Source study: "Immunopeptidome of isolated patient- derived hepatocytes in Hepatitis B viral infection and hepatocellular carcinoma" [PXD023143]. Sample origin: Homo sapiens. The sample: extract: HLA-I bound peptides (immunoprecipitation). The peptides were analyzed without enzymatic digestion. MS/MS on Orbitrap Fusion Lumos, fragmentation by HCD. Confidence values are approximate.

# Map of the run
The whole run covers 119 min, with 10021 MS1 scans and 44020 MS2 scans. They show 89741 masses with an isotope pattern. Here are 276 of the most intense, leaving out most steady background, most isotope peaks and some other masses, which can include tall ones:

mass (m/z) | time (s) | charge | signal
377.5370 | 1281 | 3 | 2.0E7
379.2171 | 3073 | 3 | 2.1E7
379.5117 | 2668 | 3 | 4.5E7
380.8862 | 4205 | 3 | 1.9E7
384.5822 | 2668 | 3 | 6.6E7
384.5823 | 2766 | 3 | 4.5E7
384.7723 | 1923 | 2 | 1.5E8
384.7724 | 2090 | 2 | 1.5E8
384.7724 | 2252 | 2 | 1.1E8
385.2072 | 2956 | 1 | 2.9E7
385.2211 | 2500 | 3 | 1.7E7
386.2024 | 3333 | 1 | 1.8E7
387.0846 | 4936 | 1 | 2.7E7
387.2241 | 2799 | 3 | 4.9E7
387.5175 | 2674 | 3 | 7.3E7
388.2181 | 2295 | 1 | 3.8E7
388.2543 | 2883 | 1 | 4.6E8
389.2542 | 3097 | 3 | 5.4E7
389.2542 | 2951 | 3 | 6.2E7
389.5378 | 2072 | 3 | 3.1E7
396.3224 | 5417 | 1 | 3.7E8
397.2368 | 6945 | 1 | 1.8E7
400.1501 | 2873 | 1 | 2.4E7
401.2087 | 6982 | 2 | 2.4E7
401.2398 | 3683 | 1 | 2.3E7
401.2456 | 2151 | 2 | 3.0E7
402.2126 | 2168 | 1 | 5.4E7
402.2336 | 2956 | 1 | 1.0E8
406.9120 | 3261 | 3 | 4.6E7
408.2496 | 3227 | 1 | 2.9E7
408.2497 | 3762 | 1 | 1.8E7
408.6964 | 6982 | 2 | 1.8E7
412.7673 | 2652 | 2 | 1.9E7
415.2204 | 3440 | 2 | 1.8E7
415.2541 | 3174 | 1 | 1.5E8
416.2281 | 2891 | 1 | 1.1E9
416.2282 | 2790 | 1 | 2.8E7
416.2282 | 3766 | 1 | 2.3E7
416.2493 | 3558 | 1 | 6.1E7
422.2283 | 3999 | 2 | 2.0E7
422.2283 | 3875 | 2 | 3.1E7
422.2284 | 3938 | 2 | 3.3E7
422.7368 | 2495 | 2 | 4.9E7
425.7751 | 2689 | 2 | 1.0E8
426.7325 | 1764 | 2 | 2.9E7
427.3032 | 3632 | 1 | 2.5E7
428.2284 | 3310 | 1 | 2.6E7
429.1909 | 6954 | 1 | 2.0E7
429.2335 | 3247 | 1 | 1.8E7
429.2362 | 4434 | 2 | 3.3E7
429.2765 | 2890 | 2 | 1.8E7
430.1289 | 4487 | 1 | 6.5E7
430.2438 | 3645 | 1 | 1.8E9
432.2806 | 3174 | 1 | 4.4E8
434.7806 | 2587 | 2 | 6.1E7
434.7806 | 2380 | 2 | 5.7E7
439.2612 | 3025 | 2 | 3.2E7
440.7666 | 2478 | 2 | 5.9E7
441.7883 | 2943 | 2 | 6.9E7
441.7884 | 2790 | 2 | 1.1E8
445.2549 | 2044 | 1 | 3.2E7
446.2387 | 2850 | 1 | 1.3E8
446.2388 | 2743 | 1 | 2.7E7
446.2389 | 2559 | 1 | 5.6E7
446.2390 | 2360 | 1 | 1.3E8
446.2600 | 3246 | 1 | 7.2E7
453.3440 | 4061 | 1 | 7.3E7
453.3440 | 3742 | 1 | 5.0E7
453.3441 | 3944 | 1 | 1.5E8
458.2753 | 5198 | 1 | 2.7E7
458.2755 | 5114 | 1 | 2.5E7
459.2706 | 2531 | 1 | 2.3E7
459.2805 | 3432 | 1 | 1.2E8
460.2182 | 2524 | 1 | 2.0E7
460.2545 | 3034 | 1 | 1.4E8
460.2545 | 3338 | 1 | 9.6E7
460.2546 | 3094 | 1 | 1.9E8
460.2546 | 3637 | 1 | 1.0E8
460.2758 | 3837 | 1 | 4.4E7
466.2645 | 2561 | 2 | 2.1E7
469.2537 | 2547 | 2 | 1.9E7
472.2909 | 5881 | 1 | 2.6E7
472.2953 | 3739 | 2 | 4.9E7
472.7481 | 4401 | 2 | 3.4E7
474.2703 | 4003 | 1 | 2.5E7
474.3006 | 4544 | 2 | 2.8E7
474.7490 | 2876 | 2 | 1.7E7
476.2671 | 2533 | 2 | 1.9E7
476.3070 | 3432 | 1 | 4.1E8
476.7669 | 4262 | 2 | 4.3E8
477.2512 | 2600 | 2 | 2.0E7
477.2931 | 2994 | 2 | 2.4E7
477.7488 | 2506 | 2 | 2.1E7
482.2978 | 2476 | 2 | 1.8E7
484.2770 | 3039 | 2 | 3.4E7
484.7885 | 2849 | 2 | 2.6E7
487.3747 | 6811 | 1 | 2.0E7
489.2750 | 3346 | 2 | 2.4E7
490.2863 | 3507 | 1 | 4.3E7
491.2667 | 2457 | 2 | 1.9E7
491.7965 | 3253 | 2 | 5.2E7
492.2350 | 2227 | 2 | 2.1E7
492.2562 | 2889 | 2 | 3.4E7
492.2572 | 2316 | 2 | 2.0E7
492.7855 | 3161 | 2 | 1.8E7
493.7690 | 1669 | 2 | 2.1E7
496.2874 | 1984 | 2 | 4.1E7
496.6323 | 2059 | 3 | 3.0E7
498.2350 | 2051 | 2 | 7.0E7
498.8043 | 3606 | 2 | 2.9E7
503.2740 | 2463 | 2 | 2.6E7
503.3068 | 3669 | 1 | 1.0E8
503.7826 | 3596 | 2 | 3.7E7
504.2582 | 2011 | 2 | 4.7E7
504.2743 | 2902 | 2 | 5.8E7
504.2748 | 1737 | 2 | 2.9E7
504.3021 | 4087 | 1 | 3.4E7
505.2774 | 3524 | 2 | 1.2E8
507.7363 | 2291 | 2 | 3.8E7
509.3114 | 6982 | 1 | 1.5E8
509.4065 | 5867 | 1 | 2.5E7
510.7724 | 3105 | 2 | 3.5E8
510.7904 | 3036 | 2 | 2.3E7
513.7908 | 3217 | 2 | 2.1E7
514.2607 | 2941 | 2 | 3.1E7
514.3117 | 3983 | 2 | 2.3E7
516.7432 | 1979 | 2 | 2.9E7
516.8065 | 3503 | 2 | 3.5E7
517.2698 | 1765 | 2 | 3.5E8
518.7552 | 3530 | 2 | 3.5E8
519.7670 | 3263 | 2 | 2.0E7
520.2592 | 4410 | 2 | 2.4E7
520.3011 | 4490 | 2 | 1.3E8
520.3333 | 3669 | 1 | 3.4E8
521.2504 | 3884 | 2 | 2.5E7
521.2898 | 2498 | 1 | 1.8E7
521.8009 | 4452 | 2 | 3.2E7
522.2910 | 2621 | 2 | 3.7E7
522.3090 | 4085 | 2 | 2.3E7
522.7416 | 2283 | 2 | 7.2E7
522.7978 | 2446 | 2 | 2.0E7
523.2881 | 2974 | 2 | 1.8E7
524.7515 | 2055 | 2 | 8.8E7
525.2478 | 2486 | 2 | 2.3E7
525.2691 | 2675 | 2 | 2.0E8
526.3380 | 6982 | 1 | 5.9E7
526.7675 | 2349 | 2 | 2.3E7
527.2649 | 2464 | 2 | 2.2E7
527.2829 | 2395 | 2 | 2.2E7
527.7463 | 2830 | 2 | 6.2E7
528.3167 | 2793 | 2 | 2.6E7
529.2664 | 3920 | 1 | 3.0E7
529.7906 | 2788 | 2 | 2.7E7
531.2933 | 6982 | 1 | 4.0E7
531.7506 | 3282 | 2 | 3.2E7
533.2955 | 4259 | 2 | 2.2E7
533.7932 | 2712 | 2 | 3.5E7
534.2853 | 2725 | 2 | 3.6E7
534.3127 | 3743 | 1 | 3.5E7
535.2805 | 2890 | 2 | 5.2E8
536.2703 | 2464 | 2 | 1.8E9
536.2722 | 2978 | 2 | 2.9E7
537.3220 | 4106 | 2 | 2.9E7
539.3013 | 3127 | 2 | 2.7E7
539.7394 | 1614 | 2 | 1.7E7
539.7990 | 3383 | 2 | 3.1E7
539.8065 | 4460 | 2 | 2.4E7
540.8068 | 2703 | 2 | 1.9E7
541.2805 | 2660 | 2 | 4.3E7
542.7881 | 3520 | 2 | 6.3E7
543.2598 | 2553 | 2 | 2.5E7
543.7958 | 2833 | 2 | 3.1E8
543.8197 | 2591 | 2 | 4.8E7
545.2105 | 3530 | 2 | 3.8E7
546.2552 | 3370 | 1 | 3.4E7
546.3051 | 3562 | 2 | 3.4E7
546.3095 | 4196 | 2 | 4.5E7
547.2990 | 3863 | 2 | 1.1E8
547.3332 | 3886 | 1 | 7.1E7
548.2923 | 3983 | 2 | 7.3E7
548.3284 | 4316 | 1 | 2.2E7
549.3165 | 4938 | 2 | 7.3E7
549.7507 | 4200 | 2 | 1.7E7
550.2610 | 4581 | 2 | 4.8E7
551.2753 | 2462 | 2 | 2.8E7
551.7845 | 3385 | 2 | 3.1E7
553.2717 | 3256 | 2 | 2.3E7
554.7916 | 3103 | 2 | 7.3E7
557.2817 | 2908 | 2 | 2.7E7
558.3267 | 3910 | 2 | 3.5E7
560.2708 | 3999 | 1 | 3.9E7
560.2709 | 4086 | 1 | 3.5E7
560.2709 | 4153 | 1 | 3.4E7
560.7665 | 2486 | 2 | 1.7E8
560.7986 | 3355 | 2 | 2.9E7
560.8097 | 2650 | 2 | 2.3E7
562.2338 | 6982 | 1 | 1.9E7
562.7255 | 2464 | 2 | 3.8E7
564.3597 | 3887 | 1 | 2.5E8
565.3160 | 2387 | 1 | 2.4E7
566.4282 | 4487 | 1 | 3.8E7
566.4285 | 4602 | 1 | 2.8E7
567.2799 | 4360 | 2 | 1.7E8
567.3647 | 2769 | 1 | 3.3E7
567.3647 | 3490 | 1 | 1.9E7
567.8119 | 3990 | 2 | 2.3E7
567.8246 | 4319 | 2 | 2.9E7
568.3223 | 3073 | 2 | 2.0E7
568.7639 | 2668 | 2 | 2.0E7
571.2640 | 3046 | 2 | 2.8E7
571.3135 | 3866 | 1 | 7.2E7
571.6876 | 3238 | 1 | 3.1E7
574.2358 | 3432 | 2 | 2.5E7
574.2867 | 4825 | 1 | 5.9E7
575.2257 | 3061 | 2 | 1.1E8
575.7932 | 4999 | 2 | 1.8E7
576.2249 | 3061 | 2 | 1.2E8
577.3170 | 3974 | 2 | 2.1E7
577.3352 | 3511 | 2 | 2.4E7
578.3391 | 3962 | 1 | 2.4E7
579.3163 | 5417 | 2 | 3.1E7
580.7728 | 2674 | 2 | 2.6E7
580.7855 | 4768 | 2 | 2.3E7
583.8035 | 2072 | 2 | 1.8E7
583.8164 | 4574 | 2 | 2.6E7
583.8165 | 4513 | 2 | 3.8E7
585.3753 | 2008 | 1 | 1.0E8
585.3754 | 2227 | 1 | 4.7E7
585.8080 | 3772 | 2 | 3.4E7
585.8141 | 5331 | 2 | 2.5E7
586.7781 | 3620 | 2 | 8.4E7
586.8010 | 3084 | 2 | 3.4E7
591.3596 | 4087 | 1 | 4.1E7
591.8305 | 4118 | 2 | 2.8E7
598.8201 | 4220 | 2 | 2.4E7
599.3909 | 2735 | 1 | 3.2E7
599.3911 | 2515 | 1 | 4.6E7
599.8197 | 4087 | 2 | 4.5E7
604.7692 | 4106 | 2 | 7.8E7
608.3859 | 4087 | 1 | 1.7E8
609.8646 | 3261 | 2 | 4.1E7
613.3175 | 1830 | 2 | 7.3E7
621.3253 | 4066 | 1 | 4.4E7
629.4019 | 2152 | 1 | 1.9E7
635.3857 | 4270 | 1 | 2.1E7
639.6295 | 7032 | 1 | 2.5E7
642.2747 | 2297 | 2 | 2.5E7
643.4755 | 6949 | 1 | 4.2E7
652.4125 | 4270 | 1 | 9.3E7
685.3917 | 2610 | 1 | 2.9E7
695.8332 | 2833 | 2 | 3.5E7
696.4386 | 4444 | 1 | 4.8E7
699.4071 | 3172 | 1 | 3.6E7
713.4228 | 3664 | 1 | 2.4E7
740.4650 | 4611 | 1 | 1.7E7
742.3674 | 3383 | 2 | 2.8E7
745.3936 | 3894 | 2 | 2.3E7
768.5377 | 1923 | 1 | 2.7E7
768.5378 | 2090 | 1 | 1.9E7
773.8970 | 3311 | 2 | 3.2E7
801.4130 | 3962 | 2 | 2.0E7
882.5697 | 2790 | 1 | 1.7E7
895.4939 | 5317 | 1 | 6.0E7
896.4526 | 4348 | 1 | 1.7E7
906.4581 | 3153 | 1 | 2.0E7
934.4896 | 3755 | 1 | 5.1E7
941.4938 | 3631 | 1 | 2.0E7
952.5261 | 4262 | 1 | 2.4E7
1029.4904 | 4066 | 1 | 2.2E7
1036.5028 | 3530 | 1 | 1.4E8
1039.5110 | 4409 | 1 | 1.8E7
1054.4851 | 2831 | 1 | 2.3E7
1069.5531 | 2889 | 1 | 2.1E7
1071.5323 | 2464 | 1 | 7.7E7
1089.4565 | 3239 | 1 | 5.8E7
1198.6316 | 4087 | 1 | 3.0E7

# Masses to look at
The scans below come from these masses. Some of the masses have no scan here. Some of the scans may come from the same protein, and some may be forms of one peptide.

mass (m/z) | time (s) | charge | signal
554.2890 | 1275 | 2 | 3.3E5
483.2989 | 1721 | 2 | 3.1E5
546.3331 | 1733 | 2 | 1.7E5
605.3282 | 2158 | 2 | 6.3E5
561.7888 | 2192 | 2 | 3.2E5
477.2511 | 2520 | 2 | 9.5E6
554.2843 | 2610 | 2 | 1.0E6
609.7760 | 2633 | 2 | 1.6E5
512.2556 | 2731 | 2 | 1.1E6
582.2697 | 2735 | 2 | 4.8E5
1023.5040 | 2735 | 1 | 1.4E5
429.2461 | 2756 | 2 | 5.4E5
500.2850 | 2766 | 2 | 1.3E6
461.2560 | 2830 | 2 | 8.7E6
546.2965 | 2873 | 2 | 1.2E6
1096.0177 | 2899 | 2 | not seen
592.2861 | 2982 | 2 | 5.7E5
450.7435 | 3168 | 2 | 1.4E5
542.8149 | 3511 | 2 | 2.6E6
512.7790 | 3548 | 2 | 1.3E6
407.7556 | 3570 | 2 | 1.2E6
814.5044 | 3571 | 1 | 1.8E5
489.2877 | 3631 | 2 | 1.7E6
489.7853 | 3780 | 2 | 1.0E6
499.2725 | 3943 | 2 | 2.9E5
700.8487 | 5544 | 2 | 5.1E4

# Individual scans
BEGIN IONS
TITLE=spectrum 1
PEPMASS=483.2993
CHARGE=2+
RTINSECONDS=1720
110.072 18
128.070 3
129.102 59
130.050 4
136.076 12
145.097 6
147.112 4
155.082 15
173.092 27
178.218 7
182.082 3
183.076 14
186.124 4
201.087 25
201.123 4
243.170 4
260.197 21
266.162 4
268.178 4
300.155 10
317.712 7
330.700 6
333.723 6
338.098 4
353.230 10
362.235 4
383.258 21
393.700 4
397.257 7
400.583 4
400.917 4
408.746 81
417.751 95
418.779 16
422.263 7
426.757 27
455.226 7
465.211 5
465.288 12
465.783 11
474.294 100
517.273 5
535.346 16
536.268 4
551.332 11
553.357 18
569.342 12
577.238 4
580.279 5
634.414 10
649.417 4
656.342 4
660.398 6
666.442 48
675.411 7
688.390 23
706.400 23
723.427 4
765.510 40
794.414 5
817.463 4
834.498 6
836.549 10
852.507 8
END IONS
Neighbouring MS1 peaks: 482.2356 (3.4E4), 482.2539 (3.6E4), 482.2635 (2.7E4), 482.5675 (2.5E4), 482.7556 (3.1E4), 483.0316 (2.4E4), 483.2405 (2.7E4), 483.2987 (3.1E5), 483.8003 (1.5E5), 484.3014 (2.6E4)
Fragment assignments:
precursor-H2O 2+	474.294
b(7) 2+	417.751
b(7)-H2O 2+	408.746
y(5)	666.442
y(6)	765.510
a(2)	173.092
b(2)	201.087
b(6)-H2O	688.390
b(6)	706.400
y(2)	260.197
y(6) 2+	383.258
y(4)	553.357
imm. H	110.072
y(7) 2+	418.779
y(4)-H2O	535.346
b(2)-H2O	183.076
b(5)	569.342
b(5)-H2O	551.332
b(3)	300.155
y(7)	836.549
y(3)	397.257
internal RHK	422.263
b(7)	834.498
y(5) 2+	333.723
y(2)-NH3	243.170
internal HK	266.162
b(7)-NH3	817.463
y(5)-NH3	649.417
Suggested sequence: EAVLRHKL
Reliability: 0.99
Competing matches: n/a

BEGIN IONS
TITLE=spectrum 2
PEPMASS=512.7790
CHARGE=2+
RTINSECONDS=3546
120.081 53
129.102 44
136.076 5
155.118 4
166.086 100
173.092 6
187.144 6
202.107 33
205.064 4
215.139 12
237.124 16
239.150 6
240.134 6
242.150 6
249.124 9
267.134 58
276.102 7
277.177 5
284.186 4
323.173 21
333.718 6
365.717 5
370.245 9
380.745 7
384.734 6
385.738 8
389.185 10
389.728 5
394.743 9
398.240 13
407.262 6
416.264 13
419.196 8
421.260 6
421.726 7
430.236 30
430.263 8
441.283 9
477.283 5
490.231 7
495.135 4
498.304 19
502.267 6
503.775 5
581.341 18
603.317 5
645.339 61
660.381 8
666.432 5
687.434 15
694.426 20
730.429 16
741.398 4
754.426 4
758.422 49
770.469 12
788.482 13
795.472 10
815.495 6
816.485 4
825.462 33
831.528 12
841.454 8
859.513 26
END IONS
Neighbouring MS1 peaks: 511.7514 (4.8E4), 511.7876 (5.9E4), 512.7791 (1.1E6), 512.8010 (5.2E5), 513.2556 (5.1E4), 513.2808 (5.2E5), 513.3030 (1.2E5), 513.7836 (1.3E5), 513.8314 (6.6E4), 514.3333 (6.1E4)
Fragment assignments:
y(1)	166.086
b(6)	645.339
y(2)	267.134
imm. F	120.081
b(7)	758.422
b(8) 2+	430.236
b(6) 2+	323.173
b(7)-CH4SO	694.426
b(5)	498.304
b(6)-CH4SO	581.341
a(7)	730.429
internal IT	215.139
internal LAGM(+15.99)	389.185
b(8)-CH4SO	795.472
y(2)-H2O	249.124
b(4)	441.283
b(3)	370.245
b(8)-H2O	841.454
internal GM(+15.99)IT	419.196
b(8)-NH3 2+	421.726
internal AGM(+15.99)	276.102
internal QL	242.150
internal IT-CO	187.144
b(2)-NH3	240.134
b(2)-H2O	239.150
precursor-H2O 2+	503.775
b(7)-NH3	741.398
internal GM(+15.99)	205.064
Suggested sequence: KQLAGM(+15.99)ITF
Reliability: 0.99
Competing matches: n/a
Further peaks fit a co-eluting peptide: AKARLFTAF (2+, m/z 512.80): y(2) 237.124, b(6) 687.434, y(6) 754.426, b(7) 788.482, y(7) 825.462, b(8) 859.513

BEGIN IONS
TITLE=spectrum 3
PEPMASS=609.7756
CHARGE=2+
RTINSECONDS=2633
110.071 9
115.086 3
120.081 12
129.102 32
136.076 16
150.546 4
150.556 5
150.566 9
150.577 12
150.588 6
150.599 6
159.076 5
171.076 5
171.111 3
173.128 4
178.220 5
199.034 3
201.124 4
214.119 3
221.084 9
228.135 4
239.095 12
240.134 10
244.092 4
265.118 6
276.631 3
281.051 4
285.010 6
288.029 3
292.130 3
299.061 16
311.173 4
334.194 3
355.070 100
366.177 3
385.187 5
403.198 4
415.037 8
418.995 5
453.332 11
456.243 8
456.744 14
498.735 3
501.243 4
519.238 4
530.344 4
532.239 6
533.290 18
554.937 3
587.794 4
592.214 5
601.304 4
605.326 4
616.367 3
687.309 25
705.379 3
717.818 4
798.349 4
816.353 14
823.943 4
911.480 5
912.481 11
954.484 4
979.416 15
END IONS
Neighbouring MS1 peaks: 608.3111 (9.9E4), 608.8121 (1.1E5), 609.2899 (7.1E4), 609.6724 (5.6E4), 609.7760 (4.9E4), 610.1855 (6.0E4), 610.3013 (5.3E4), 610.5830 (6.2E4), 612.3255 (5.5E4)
Fragment assignments:
y(5)	687.309
imm. Y	136.076
y(7)	979.416
y(6)	816.353
b(2)	240.134
b(4)	532.239
b(3)-H2O	385.187
y(3)	501.243
y(6)-H2O	798.349
b(8) 2+	519.238
b(3)	403.198
Suggested sequence: (-17.03)-QKYEGEYRY
Reliability: 0.99
Competing matches: n/a

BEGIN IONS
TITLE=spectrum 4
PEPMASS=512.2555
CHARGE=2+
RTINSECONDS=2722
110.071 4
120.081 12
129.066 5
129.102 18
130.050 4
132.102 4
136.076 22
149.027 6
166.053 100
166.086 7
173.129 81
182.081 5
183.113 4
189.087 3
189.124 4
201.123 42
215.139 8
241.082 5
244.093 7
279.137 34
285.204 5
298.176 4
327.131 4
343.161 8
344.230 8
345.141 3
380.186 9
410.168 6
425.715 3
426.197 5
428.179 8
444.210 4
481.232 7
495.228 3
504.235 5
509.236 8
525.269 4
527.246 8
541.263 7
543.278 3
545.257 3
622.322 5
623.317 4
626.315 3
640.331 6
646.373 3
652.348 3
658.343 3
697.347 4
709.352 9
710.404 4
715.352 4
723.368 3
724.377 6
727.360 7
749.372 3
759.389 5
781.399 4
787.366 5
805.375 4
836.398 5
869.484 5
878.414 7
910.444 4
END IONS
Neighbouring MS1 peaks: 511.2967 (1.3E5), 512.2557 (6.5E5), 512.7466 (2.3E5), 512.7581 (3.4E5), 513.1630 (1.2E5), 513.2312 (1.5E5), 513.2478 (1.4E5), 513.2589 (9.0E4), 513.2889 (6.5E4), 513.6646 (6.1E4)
Fragment assignments:
y(1)	166.053
a(2)	173.129
b(2)	201.123
y(2)	279.137
y(3)	380.186
y(2)-CH4SO	215.139
internal VDQ	343.161
y(4)	481.232
b(7)-H2O	727.360
internal DQ	244.093
y(7)-CH4SO	759.389
b(5)-H2O	525.269
internal VDQT	444.210
b(2)-H2O	183.113
y(7)-H2O	805.375
internal DQT-H2O	327.131
internal DQT	345.141
b(6)-H2O	626.315
b(5)	543.278
Suggested sequence: TVVDQTTLM(+15.99)
Reliability: 0.99
Competing matches: n/a

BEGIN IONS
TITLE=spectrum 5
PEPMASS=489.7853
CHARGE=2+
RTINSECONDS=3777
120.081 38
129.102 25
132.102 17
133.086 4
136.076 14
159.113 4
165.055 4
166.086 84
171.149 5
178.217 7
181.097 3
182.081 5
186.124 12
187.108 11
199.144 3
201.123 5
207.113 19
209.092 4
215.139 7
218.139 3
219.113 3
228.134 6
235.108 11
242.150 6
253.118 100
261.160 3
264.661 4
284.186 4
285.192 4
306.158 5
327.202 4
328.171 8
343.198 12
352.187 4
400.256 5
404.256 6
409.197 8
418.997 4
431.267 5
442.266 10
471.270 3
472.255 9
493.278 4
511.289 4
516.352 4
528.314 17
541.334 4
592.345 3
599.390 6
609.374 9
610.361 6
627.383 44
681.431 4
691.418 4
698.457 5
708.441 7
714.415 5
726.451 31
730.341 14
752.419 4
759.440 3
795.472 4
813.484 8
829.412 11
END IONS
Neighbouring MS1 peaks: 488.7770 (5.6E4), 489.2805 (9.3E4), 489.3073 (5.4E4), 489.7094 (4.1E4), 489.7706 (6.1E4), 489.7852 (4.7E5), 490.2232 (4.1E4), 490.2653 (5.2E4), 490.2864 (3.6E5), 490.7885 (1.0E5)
Fragment assignments:
y(2)	253.118
y(1)	166.086
b(6)	627.383
imm. F	120.081
b(7)	726.451
b(5)	528.314
b(2)	186.124
internal TLQ	343.198
internal VS	187.108
y(2)-H2O	235.108
internal TLQV	442.266
b(6)-H2O	609.374
b(8)	813.484
internal TL	215.139
b(7)-H2O	708.441
a(6)	599.390
internal QV	228.134
b(6)-NH3	610.361
internal LQ	242.150
b(4)	400.256
a(7)	698.457
internal VV-CO	171.149
b(5)-NH3	511.289
internal QVV	327.202
b(5) 2+	264.661
b(8)-H2O	795.472
internal VS-CO	159.113
y(3)	352.187
internal VV	199.144
Suggested sequence: GKTLQVVSF
Reliability: 0.99
Competing matches: n/a

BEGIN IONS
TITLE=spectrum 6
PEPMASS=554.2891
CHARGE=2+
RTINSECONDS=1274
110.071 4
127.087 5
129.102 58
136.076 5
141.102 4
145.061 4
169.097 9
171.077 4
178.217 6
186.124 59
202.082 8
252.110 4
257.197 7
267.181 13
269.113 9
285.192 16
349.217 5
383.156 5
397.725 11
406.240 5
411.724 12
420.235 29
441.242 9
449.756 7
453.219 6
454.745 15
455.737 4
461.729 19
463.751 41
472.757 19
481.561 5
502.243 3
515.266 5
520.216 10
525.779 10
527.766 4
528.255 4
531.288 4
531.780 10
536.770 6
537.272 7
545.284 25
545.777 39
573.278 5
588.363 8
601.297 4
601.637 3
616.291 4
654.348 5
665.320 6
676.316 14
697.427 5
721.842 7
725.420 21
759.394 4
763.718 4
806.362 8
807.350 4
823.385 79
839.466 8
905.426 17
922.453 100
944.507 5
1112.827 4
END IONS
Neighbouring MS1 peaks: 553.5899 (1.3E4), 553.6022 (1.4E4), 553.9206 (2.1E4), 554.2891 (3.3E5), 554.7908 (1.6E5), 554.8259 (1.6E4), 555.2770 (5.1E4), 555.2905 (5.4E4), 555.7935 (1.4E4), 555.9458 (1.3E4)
Fragment assignments:
y(7)	922.453
y(6)	823.385
b(2)	186.124
b(8) 2+	463.751
precursor-NH3 2+	545.777
b(7) 2+	420.235
precursor-H2O 2+	545.284
b(6)	725.420
y(7) 2+	461.729
y(7)-NH3	905.426
b(3)	285.192
b(8)-H2O 2+	454.745
y(5)	676.316
b(3)-H2O	267.181
b(7)-NH3 2+	411.724
y(4)	520.216
y(8) 2+	525.779
b(2)-NH3	169.097
y(2)	269.113
b(5)	588.363
internal NS	202.082
y(6)-NH3	806.362
b(7)	839.466
a(3)	257.197
y(7)-NH3 2+	453.219
a(6)	697.427
y(3)	383.156
imm. Y	136.076
internal HN	252.110
imm. H	110.071
Suggested sequence: GKVFRHNSY
Reliability: 0.99
Competing matches: n/a

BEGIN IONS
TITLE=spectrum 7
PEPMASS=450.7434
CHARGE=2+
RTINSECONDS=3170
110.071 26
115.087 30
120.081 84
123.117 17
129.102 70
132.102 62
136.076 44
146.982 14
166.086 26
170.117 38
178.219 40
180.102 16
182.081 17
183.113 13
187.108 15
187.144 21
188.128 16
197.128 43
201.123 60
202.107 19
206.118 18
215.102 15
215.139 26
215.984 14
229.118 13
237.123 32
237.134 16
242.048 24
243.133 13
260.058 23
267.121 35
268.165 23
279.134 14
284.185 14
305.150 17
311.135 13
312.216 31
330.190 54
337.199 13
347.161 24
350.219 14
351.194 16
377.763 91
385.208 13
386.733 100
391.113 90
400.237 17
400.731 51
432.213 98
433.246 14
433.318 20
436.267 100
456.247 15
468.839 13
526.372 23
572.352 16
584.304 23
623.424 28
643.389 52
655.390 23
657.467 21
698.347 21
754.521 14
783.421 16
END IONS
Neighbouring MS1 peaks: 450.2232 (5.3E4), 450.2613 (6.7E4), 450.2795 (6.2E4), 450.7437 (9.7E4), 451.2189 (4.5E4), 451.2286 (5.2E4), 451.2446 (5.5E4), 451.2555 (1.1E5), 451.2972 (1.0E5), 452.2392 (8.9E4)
Fragment assignments:
y(1)	132.102
a(2)	115.087
b(6)	584.304
b(7)	698.347
b(5)	456.247
b(4)	385.208
Suggested sequence: AALEAQNAL
Reliability: 0.90
Competing matches: n/a

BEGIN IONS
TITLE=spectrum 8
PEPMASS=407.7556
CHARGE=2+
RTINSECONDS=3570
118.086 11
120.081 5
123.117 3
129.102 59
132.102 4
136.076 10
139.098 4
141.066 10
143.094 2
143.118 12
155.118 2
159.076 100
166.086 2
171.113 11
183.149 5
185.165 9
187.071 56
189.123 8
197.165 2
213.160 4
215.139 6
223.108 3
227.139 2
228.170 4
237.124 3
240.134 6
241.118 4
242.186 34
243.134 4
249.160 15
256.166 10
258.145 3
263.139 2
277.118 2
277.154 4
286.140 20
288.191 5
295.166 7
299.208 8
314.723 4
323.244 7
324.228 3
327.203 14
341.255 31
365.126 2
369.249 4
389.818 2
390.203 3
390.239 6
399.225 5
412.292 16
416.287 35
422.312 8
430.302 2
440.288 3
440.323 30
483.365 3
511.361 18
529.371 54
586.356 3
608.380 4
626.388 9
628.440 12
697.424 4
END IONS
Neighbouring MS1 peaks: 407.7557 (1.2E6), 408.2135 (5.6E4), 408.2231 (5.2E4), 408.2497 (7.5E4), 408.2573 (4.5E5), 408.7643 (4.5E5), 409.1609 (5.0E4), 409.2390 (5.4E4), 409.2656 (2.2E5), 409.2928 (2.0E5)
Fragment assignments:
a(2)	159.076
b(2)	187.071
y(5)	529.371
y(4)	416.287
internal LK	242.186
internal VLK	341.255
internal VLKV	440.323
b(3)	286.140
internal AVLK	412.292
y(6)	628.440
y(2)-H2O	171.113
y(1)	118.086
internal VL-CO	185.165
b(6)	626.388
internal KVA	299.208
y(2)	189.123
y(3)	288.191
b(4)	399.225
internal VL	213.160
y(6) 2+	314.723
b(7)	697.424
internal KV	228.170
b(6)-H2O	608.380
a(3)	258.145
Suggested sequence: DAVLKVAV
Reliability: 0.99
Competing matches: n/a

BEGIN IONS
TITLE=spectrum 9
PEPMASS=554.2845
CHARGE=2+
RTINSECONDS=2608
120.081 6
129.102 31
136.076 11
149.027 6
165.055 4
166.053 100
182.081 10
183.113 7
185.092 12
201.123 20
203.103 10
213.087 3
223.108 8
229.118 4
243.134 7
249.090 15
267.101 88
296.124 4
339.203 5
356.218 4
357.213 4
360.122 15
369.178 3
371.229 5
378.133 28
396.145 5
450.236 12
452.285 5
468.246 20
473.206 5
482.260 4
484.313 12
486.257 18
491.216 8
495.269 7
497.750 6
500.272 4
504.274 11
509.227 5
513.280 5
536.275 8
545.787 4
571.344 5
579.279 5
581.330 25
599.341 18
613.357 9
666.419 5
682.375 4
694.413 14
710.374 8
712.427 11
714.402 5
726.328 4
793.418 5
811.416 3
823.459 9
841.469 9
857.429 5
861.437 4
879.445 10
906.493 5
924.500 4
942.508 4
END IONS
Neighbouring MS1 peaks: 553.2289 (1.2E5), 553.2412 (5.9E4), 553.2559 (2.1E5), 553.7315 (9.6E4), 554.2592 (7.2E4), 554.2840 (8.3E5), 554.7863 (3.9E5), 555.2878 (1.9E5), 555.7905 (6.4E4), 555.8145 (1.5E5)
Fragment assignments:
y(1)	166.053
y(2)	267.101
y(3)-H2O	378.133
b(5)-H2O	581.330
a(2)	201.123
b(4)-H2O	468.246
b(5)	599.341
b(4)	486.257
y(2)-H2O	249.090
b(6)-H2O	694.413
internal KEII	484.313
b(6)	712.427
y(2)-CH4SO	203.103
y(7)	879.445
b(7)	841.469
b(7)-H2O	823.459
y(4)-H2O	491.216
internal EI	243.134
y(3)	396.145
internal KEI	371.229
b(3)-H2O	339.203
y(4)	509.227
a(5)	571.344
y(7)-H2O	861.437
b(8)-H2O	924.500
b(8)	942.508
internal EII	356.218
b(2)	229.118
b(3)	357.213
Suggested sequence: EVKEIIETM(+15.99)
Reliability: 0.99
Competing matches: n/a

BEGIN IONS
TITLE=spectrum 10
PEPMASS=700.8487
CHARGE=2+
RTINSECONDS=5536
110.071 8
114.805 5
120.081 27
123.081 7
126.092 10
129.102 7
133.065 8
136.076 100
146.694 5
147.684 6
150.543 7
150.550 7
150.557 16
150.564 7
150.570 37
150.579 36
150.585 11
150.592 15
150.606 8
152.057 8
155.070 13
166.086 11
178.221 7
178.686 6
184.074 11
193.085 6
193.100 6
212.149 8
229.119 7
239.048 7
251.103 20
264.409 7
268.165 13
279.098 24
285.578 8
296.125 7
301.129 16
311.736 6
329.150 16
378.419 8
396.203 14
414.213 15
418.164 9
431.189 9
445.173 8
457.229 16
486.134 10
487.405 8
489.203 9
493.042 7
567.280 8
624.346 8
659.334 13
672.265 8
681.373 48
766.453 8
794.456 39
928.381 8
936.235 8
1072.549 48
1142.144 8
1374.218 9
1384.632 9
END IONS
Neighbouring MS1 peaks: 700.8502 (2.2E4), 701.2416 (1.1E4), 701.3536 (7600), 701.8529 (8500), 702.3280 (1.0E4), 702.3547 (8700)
Fragment assignments:
imm. Y	136.076
b(6)	681.373
b(9)	1072.549
b(7)	794.456
imm. F	120.081
internal YD	279.098
internal YD-CO	251.103
y(2)	329.150
b(2)	301.129
b(3)	414.213
b(3)-H2O	396.203
internal PIG	268.165
y(1)	166.086
imm. H	110.071
b(5)	624.346
Suggested sequence: HYLPIGIYDYF
Reliability: 0.99
Competing matches: n/a

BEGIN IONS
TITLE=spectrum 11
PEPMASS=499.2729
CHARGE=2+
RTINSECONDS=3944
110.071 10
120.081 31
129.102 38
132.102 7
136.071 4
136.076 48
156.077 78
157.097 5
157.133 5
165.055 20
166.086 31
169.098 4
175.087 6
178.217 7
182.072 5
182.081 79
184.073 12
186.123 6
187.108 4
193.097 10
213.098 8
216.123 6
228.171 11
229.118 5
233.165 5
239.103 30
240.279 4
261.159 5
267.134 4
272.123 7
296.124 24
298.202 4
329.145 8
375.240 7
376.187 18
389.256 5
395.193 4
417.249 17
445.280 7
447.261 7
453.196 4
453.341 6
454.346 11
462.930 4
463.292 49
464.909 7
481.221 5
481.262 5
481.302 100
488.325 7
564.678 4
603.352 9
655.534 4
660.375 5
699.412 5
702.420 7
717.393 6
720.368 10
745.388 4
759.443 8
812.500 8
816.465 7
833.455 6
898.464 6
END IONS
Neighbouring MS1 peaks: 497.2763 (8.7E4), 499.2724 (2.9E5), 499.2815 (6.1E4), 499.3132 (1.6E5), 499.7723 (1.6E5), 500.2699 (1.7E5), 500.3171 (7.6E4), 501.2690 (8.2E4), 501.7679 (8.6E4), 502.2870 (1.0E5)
Fragment assignments:
y(1)	182.081
imm. Y	136.076
imm. F	120.081
y(2)	239.103
y(3)	296.124
internal FID	376.187
b(2)	228.171
b(5)	603.352
internal DVGG	329.145
b(7)	759.443
b(8)	816.465
b(4)	488.325
internal DVG	272.123
b(6)	702.420
b(3)	375.240
y(8)	898.464
internal KFI	389.256
y(4)	395.193
Suggested sequence: VKFIDVGGY
Reliability: 0.99
Competing matches: n/a

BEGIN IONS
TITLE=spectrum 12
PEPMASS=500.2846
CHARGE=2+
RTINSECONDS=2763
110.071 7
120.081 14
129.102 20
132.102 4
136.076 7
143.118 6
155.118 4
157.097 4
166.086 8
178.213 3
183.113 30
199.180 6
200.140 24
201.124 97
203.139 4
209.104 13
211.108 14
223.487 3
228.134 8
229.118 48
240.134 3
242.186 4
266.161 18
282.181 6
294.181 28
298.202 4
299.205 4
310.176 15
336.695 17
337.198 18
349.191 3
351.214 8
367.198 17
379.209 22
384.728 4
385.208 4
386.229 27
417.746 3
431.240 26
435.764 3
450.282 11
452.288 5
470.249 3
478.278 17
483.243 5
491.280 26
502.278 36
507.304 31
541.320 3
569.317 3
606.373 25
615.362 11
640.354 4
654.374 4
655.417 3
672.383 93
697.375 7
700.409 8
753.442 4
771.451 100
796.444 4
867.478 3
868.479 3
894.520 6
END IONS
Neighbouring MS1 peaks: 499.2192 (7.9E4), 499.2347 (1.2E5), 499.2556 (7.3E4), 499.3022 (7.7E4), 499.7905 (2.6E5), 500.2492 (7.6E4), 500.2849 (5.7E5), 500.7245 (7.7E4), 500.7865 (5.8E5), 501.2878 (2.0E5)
Fragment assignments:
y(7)	771.451
a(2)	201.124
y(6)	672.383
b(2)	229.118
y(4)	502.278
y(2)	294.181
y(7) 2+	386.229
y(3)	431.240
precursor-H2O 2+	491.280
internal GIAH	379.209
internal VG-CO	129.102
internal HK	266.161
internal AHK	337.198
b(4)-H2O	367.198
y(6) 2+	336.695
b(3)-H2O	310.176
imm. F	120.081
b(2)-H2O	211.108
internal AH	209.104
internal IAHK	450.282
y(5)	615.362
y(1)	166.086
imm. H	110.071
internal VG	157.097
b(4)	385.208
y(8) 2+	435.764
b(8) 2+	417.746
Suggested sequence: EVVGIAHKF
Reliability: 0.99
Competing matches: n/a

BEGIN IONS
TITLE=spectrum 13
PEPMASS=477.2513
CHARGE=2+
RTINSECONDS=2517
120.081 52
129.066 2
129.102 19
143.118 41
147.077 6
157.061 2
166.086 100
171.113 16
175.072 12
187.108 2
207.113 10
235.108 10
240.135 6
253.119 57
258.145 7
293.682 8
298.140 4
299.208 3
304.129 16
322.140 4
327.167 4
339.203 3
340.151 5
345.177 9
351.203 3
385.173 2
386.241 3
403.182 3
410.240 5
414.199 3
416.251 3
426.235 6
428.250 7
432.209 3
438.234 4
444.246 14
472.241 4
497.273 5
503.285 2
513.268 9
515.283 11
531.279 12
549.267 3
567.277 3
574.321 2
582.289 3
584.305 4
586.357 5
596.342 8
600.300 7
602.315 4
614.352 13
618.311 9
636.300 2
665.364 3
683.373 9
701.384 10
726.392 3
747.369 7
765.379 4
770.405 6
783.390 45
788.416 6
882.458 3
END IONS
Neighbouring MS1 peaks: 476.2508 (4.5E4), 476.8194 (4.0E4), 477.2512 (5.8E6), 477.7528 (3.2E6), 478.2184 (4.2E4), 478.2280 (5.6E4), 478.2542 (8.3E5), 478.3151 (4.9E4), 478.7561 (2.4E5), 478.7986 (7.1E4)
Fragment assignments:
y(1)	166.086
y(2)	253.119
imm. F	120.081
y(7)	783.390
a(2)	143.118
b(2)	171.113
internal VKES	444.246
b(6)	614.352
internal SS	175.072
b(5)	515.283
b(7)	701.384
y(2)-H2O	235.108
internal KES	345.177
b(7)-H2O	683.373
b(6)-H2O	596.342
b(4)	428.250
b(5) 2+	258.145
b(8)	788.416
b(8)-H2O	770.405
internal SS-CO	147.077
b(5)-H2O	497.273
y(3)	340.151
a(6)	586.357
b(4)-H2O	410.240
internal KES-H2O	327.167
y(7)-H2O	765.379
y(3)-H2O	322.140
y(8)	882.458
internal ESVS	403.182
b(3)	299.208
internal SS-H2O	157.061
internal SV	187.108
Suggested sequence: AVKESVSSF
Reliability: 0.99
Competing matches: n/a

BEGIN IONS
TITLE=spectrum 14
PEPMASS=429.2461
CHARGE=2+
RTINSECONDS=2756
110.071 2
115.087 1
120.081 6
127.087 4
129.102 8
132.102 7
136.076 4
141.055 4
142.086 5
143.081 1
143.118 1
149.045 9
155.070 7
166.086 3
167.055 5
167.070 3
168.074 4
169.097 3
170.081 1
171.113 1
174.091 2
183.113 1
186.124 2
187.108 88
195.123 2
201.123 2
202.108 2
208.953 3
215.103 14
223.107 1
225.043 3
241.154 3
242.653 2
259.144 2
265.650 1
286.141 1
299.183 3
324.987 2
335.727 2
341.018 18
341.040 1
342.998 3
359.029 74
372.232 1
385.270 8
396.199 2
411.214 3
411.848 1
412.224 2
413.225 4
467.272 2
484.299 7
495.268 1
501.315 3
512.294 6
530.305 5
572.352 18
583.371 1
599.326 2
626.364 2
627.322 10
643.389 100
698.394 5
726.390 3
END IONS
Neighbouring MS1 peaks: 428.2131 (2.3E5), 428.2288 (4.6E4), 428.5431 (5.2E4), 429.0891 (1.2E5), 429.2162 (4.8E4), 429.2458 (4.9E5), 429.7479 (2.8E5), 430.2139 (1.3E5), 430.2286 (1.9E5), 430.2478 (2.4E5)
Fragment assignments:
y(6)	643.389
a(2)	187.108
y(5)	572.352
b(2)	215.103
b(6)	627.322
y(1)	132.102
a(7)	698.394
internal AARN	413.225
y(4)	501.315
b(7)	726.390
internal AAR	299.183
y(6)-NH3	626.364
a(6)	599.326
b(3)	286.141
internal AA-CO	115.087
b(5)-H2O	495.268
internal VA-CO	143.118
internal AA	143.081
internal VA	171.113
Suggested sequence: DVAARNVL
Reliability: 0.99
Competing matches: n/a

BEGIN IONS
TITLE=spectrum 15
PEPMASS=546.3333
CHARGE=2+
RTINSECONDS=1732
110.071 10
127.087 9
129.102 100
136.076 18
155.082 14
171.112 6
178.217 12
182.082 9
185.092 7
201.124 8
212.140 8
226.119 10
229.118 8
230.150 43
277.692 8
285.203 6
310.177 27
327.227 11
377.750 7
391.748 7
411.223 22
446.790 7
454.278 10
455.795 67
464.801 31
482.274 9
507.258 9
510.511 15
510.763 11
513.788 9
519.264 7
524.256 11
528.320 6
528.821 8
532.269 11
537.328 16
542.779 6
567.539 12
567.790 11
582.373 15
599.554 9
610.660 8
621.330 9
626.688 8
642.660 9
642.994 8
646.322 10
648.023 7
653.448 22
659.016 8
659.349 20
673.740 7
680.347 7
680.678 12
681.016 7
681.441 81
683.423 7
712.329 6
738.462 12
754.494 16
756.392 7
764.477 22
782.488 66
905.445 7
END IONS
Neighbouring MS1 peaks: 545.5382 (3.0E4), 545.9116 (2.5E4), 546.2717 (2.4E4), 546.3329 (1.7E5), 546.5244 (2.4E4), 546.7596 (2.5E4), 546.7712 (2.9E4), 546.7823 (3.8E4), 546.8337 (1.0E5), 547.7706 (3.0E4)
Fragment assignments:
b(6)	681.441
b(8) 2+	455.795
b(7)	782.488
y(2)	310.177
a(6)	653.448
y(3)	411.223
b(7)-H2O	764.477
imm. Y	136.076
precursor-H2O 2+	537.328
a(7)	754.494
b(5)	582.373
y(1)	182.082
b(8)-H2O 2+	446.790
b(7) 2+	391.748
b(2)	285.203
Suggested sequence: RKPSIVTKY
Reliability: 0.98
Competing matches: n/a

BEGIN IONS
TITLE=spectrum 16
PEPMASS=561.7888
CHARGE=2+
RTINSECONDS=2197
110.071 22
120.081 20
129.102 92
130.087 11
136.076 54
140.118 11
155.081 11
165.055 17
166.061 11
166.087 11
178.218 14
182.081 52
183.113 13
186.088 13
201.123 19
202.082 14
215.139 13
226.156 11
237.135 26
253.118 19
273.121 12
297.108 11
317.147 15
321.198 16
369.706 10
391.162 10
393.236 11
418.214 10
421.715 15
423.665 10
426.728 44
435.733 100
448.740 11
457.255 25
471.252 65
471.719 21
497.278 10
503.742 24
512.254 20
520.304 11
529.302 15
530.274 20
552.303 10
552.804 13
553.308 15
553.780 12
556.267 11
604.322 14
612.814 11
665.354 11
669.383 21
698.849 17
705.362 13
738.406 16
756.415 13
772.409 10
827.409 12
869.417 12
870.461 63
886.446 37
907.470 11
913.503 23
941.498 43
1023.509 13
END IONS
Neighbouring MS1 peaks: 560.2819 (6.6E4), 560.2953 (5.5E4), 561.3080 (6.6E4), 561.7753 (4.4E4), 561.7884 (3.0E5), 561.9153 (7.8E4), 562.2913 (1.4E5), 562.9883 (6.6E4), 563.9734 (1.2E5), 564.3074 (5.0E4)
Fragment assignments:
b(7) 2+	435.733
b(8) 2+	471.252
b(7)	870.461
imm. Y	136.076
y(1)	182.081
b(7)-H2O 2+	426.728
b(8)	941.498
y(7)	886.446
b(2)	237.135
y(8)-NH3 2+	503.742
a(8)	913.503
imm. H	110.071
b(5)	669.383
y(8) 2+	512.254
internal LS	201.123
y(2)	253.118
b(6)-H2O	738.406
internal SN	202.082
b(6)	756.415
y(8)	1023.509
internal NA	186.088
internal LS-H2O	183.113
y(7)-NH3	869.417
internal SNA	273.121
b(3)	393.236
b(6)-H2O 2+	369.706
Suggested sequence: VHRYLSNAY
Reliability: 0.99
Competing matches: n/a

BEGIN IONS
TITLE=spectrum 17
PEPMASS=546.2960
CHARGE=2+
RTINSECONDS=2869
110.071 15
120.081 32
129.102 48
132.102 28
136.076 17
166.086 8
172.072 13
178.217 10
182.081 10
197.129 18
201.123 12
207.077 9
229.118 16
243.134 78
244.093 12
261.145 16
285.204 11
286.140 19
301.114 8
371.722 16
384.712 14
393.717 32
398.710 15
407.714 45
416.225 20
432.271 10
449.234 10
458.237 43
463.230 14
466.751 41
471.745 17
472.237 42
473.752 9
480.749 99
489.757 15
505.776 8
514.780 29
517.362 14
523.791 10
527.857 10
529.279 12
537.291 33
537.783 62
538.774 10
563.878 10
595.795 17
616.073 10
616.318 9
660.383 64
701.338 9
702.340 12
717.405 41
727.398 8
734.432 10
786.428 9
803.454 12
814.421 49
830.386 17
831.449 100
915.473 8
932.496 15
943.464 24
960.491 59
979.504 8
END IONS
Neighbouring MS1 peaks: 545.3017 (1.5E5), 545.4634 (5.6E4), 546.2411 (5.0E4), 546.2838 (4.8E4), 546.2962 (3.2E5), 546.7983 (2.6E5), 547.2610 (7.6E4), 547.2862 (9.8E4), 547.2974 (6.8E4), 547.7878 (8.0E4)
Fragment assignments:
b(7)	831.449
b(8) 2+	480.749
y(2)-H2O	243.134
b(5)	660.383
precursor-NH3 2+	537.783
b(8)	960.491
b(7)-NH3	814.421
b(7)-NH3 2+	407.714
b(8)-NH3 2+	472.237
b(6)	717.405
precursor-H2O 2+	537.291
imm. F	120.081
y(1)	132.102
b(8)-NH3	943.464
b(7) 2+	416.225
internal LDG	286.140
b(8)-H2O 2+	471.745
y(2)	261.145
internal LD	229.118
a(8)	932.496
internal GN	172.072
a(7)	803.454
internal NE	244.093
internal LD-CO	201.123
b(2)	285.204
b(3)	432.271
internal GNE	301.114
Suggested sequence: RKFLDGNEL
Reliability: 0.99
Competing matches: n/a

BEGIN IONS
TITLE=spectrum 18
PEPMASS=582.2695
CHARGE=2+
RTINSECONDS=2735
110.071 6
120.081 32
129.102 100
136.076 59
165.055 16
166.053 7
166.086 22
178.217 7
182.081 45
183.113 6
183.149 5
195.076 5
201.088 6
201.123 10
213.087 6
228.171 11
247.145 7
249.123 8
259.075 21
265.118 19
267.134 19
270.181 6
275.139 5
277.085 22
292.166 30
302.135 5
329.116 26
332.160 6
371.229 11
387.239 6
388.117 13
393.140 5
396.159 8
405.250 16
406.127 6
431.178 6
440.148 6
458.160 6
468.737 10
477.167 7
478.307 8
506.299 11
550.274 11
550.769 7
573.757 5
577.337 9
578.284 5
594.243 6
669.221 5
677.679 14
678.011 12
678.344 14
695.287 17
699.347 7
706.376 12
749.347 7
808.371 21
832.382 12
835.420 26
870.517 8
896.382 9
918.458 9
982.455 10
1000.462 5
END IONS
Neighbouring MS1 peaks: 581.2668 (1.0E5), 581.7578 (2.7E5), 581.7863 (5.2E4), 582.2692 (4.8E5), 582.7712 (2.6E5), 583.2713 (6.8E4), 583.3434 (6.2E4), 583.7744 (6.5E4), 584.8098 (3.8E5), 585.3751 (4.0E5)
Fragment assignments:
imm. Y	136.076
y(1)	182.081
b(2)	292.166
b(7)	835.420
y(2)	329.116
y(7)-CH4SO	808.371
y(2)-CH4SO	265.118
y(6)-CH4SO	695.287
b(3)	405.250
internal EEM(+15.99)-H2O	388.117
b(6)	706.376
b(4)	506.299
b(8)	982.455
b(8)-CH4SO	918.458
b(5)	577.337
internal AEEM(+15.99)	477.167
y(5)-CH4SO	594.243
b(3)-H2O	387.239
internal TAEE	431.178
y(3)-H2O	440.148
y(3)	458.160
internal EEM(+15.99)	406.127
internal TAE	302.135
precursor-NH3 2+	573.757
b(2)-NH3	275.139
y(8)	1000.462
Suggested sequence: YKITAEEM(+15.99)Y
Reliability: 0.99
Competing matches: n/a

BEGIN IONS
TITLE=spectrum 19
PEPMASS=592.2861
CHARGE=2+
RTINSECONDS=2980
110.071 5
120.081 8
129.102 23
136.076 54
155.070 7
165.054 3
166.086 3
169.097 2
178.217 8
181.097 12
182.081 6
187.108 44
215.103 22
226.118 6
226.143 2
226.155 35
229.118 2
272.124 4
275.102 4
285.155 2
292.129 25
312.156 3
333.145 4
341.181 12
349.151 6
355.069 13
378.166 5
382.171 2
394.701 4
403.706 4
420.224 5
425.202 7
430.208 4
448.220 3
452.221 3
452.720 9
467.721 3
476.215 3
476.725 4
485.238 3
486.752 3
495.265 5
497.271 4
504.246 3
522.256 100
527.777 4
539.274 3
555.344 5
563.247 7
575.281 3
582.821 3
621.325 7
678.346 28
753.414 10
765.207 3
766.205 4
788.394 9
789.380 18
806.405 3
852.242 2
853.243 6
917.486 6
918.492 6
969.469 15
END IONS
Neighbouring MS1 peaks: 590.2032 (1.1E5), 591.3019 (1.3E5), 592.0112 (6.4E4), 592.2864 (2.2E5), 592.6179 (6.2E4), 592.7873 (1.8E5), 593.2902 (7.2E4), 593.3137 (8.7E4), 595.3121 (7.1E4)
Fragment assignments:
y(4)	522.256
imm. Y	136.076
a(2)	187.108
internal PK	226.155
y(6)	678.346
internal YQ	292.129
b(2)	215.103
y(7)-NH3	789.380
y(8)	969.469
internal PKD	341.181
y(7)-H2O	788.394
y(5)	621.325
y(3)	425.202
b(5)	563.247
y(1)	182.081
internal YQG	349.151
b(3)	378.166
y(7)-H2O 2+	394.701
y(8)-NH3 2+	476.725
y(7) 2+	403.706
y(8) 2+	485.238
y(4)-H2O	504.246
internal VYQG	448.220
y(7)	806.405
internal QGV	285.155
Suggested sequence: DVYQGVPKDY
Reliability: 0.99
Competing matches: n/a

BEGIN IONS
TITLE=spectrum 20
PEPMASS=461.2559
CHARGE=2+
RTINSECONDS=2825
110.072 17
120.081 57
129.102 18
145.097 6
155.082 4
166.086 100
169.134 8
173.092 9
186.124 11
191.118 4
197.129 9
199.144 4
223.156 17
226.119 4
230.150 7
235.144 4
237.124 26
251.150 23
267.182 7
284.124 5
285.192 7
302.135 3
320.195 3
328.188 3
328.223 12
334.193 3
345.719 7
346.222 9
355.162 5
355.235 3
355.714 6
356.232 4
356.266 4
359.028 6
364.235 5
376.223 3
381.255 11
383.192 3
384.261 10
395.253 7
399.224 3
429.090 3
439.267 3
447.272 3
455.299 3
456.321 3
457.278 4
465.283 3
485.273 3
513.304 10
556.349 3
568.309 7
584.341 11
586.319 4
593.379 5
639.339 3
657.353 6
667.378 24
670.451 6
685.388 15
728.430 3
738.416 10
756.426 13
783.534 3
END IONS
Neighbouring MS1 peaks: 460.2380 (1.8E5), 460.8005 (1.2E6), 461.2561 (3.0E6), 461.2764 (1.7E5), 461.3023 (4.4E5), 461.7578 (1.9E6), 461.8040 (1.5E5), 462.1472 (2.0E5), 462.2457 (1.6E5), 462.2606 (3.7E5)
Fragment assignments:
y(1)	166.086
imm. F	120.081
y(2)	237.124
b(7)-H2O	667.378
b(7)	685.388
b(8)	756.426
b(6)	584.341
b(2)	186.124
b(8)-H2O	738.416
b(4)	384.261
b(5)	513.304
internal AT	173.092
b(3)-H2O	267.182
b(3)	285.192
internal AT-CO	145.097
internal EAT-H2O	284.124
a(4)	356.266
internal AT-H2O	155.082
internal VV	199.144
a(6)	556.349
internal VVE	328.188
internal VVEA	399.224
internal EAT	302.135
a(8)	728.430
b(7)-H2O 2+	334.193
Suggested sequence: GKVVEATAF
Reliability: 0.99
Competing matches: n/a

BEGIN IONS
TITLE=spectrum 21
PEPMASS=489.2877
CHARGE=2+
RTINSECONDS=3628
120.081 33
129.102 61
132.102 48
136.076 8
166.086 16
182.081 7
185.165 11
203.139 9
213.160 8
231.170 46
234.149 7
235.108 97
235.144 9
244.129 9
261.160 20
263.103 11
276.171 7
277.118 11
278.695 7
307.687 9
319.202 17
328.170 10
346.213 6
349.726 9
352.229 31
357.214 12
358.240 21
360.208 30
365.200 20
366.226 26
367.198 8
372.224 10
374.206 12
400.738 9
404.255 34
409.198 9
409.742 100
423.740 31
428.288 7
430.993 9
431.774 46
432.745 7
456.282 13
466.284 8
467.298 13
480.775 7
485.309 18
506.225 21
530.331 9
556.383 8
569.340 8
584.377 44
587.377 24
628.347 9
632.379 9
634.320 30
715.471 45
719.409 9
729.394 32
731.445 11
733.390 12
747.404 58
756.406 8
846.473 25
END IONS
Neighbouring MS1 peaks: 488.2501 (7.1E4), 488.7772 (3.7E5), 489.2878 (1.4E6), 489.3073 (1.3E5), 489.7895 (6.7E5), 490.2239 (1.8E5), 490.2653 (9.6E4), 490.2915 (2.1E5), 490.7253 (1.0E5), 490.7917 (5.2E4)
Fragment assignments:
a(2)	235.108
b(6)	747.404
y(1)	132.102
y(7) 2+	431.774
y(2)	231.170
y(6)	715.471
imm. F	120.081
b(6)-H2O	729.394
b(7) 2+	423.740
b(5)	634.320
b(7)	846.473
y(5)	587.377
b(4)	506.225
y(6) 2+	358.240
b(6)-H2O 2+	365.200
internal KDKI	485.309
internal DKIV	456.282
internal DKI	357.214
b(6) 2+	374.206
b(2)	263.103
internal KDK	372.224
y(6)-NH3 2+	349.726
internal KD	244.129
a(6)	719.409
y(2)-H2O	213.160
precursor-NH3 2+	480.775
internal FK	276.171
Suggested sequence: DFKDKIVL
Reliability: 0.99
Competing matches: n/a

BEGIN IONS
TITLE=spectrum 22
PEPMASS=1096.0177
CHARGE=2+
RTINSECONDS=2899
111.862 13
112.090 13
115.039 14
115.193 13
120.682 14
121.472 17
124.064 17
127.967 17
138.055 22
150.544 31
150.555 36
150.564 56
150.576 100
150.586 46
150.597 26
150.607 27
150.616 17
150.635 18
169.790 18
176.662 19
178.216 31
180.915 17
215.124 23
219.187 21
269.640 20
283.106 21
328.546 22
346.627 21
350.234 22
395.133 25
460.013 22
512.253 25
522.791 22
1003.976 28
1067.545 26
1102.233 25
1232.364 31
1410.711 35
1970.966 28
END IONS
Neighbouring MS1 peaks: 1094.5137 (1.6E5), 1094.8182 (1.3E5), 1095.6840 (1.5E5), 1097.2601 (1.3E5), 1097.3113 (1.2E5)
Fragment assignments: no ion series assigned
Suggested sequence: not identified

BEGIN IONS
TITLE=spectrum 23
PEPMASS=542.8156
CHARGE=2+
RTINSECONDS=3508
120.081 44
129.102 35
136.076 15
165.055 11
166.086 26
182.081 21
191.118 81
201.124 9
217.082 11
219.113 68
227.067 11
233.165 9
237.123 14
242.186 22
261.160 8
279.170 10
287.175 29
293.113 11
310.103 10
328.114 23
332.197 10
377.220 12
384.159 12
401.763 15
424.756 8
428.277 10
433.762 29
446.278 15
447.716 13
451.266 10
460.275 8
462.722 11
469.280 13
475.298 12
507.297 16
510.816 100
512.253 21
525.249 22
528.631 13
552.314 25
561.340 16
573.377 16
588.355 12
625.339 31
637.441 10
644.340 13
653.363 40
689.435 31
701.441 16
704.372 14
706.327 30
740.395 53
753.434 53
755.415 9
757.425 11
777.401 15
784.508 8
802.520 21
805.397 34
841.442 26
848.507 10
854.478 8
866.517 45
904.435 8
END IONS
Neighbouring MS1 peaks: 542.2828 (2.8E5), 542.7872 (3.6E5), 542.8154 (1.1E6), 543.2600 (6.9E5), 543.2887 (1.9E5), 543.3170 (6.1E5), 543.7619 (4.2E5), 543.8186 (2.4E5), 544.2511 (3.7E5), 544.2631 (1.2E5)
Fragment assignments:
precursor-CH4SO 2+	510.816
a(2)	191.118
b(2)	219.113
y(6)	753.434
y(7)	866.517
imm. F	120.081
y(5)	625.339
y(6)-CH4SO	689.435
y(7) 2+	433.762
y(1)	166.086
y(4)	512.253
y(7)-CH4SO	802.520
y(8) 2+	507.297
b(5)	573.377
y(5)-CH4SO	561.340
y(7)-CH4SO 2+	401.763
y(2)	237.123
y(8)-CH4SO 2+	475.298
y(3)	384.159
y(6) 2+	377.220
b(3)	332.197
b(8)-H2O 2+	451.266
b(7)	848.507
b(7)-CH4SO	784.508
b(7) 2+	424.756
b(8) 2+	460.275
Suggested sequence: AFIKIKM(+15.99)AF
Reliability: 0.99
Competing matches: n/a

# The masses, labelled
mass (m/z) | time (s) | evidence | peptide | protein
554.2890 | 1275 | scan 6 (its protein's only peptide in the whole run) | GKVFRHNSY | ZNF347 (or a close relative) (rests on one peptide)
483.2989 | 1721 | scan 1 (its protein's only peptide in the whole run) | EAVLRHKL | H6PD (rests on one peptide)
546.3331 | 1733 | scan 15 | RKPSIVTKY | ATRX
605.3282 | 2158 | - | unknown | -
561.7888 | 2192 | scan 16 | VHRYLSNAY | CLIC1
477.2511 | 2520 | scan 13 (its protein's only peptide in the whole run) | AVKESVSSF | HPS5 (rests on one peptide)
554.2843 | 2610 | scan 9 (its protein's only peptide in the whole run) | EVKEIIETM(+15.99) | GPRASP3 (rests on one peptide)
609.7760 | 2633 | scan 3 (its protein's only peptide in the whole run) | (-17.03)-QKYEGEYRY | ABCD3 (rests on one peptide)
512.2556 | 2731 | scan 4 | TVVDQTTLM(+15.99) | TRRAP
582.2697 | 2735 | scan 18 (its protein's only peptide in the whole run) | YKITAEEM(+15.99)Y | SF3B6 (rests on one peptide)
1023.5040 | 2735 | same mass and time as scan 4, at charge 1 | TVVDQTTLM(+15.99) | TRRAP
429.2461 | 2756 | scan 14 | DVAARNVL | CSF1R
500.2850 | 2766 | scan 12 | EVVGIAHKF | PHYH
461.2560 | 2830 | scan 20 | GKVVEATAF | CSF1R
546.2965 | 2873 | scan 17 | RKFLDGNEL | CLIC1
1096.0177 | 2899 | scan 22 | unknown | -
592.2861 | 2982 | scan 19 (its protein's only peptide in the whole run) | DVYQGVPKDY | LGMN (rests on one peptide)
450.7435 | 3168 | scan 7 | AALEAQNAL | CELF1 (or a close relative)
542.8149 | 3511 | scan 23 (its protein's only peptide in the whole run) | AFIKIKM(+15.99)AF | RAD21 (rests on one peptide)
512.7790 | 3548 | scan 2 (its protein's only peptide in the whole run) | KQLAGM(+15.99)ITF | COG4 (rests on one peptide)
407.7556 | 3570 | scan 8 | DAVLKVAV | CSF1R
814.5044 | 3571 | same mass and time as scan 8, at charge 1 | DAVLKVAV | CSF1R
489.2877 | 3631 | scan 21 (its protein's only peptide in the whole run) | DFKDKIVL | CARM1 (rests on one peptide)
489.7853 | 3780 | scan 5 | GKTLQVVSF | ATRX
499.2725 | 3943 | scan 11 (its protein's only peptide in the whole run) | VKFIDVGGY | PPP1R10 (rests on one peptide)
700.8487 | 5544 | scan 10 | HYLPIGIYDYF | HSD17B2

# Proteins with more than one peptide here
- Scans 5 and 15: 2 peptides of Transcriptional regulator ATRX (ATRX, P46100). These scans cover residues 81-89 and 1599-1607 of its 2492 residues.
- Scans 8, 14 and 20: 3 peptides of Macrophage colony-stimulating factor 1 receptor (CSF1R, P07333). These scans cover residues 594-602, 608-615 and 778-785 of its 972 residues.
- Scans 16 and 17: 2 peptides of Chloride intracellular channel protein 1 (CLIC1, O00299). These scans cover residues 165-173 and 206-214 of its 241 residues.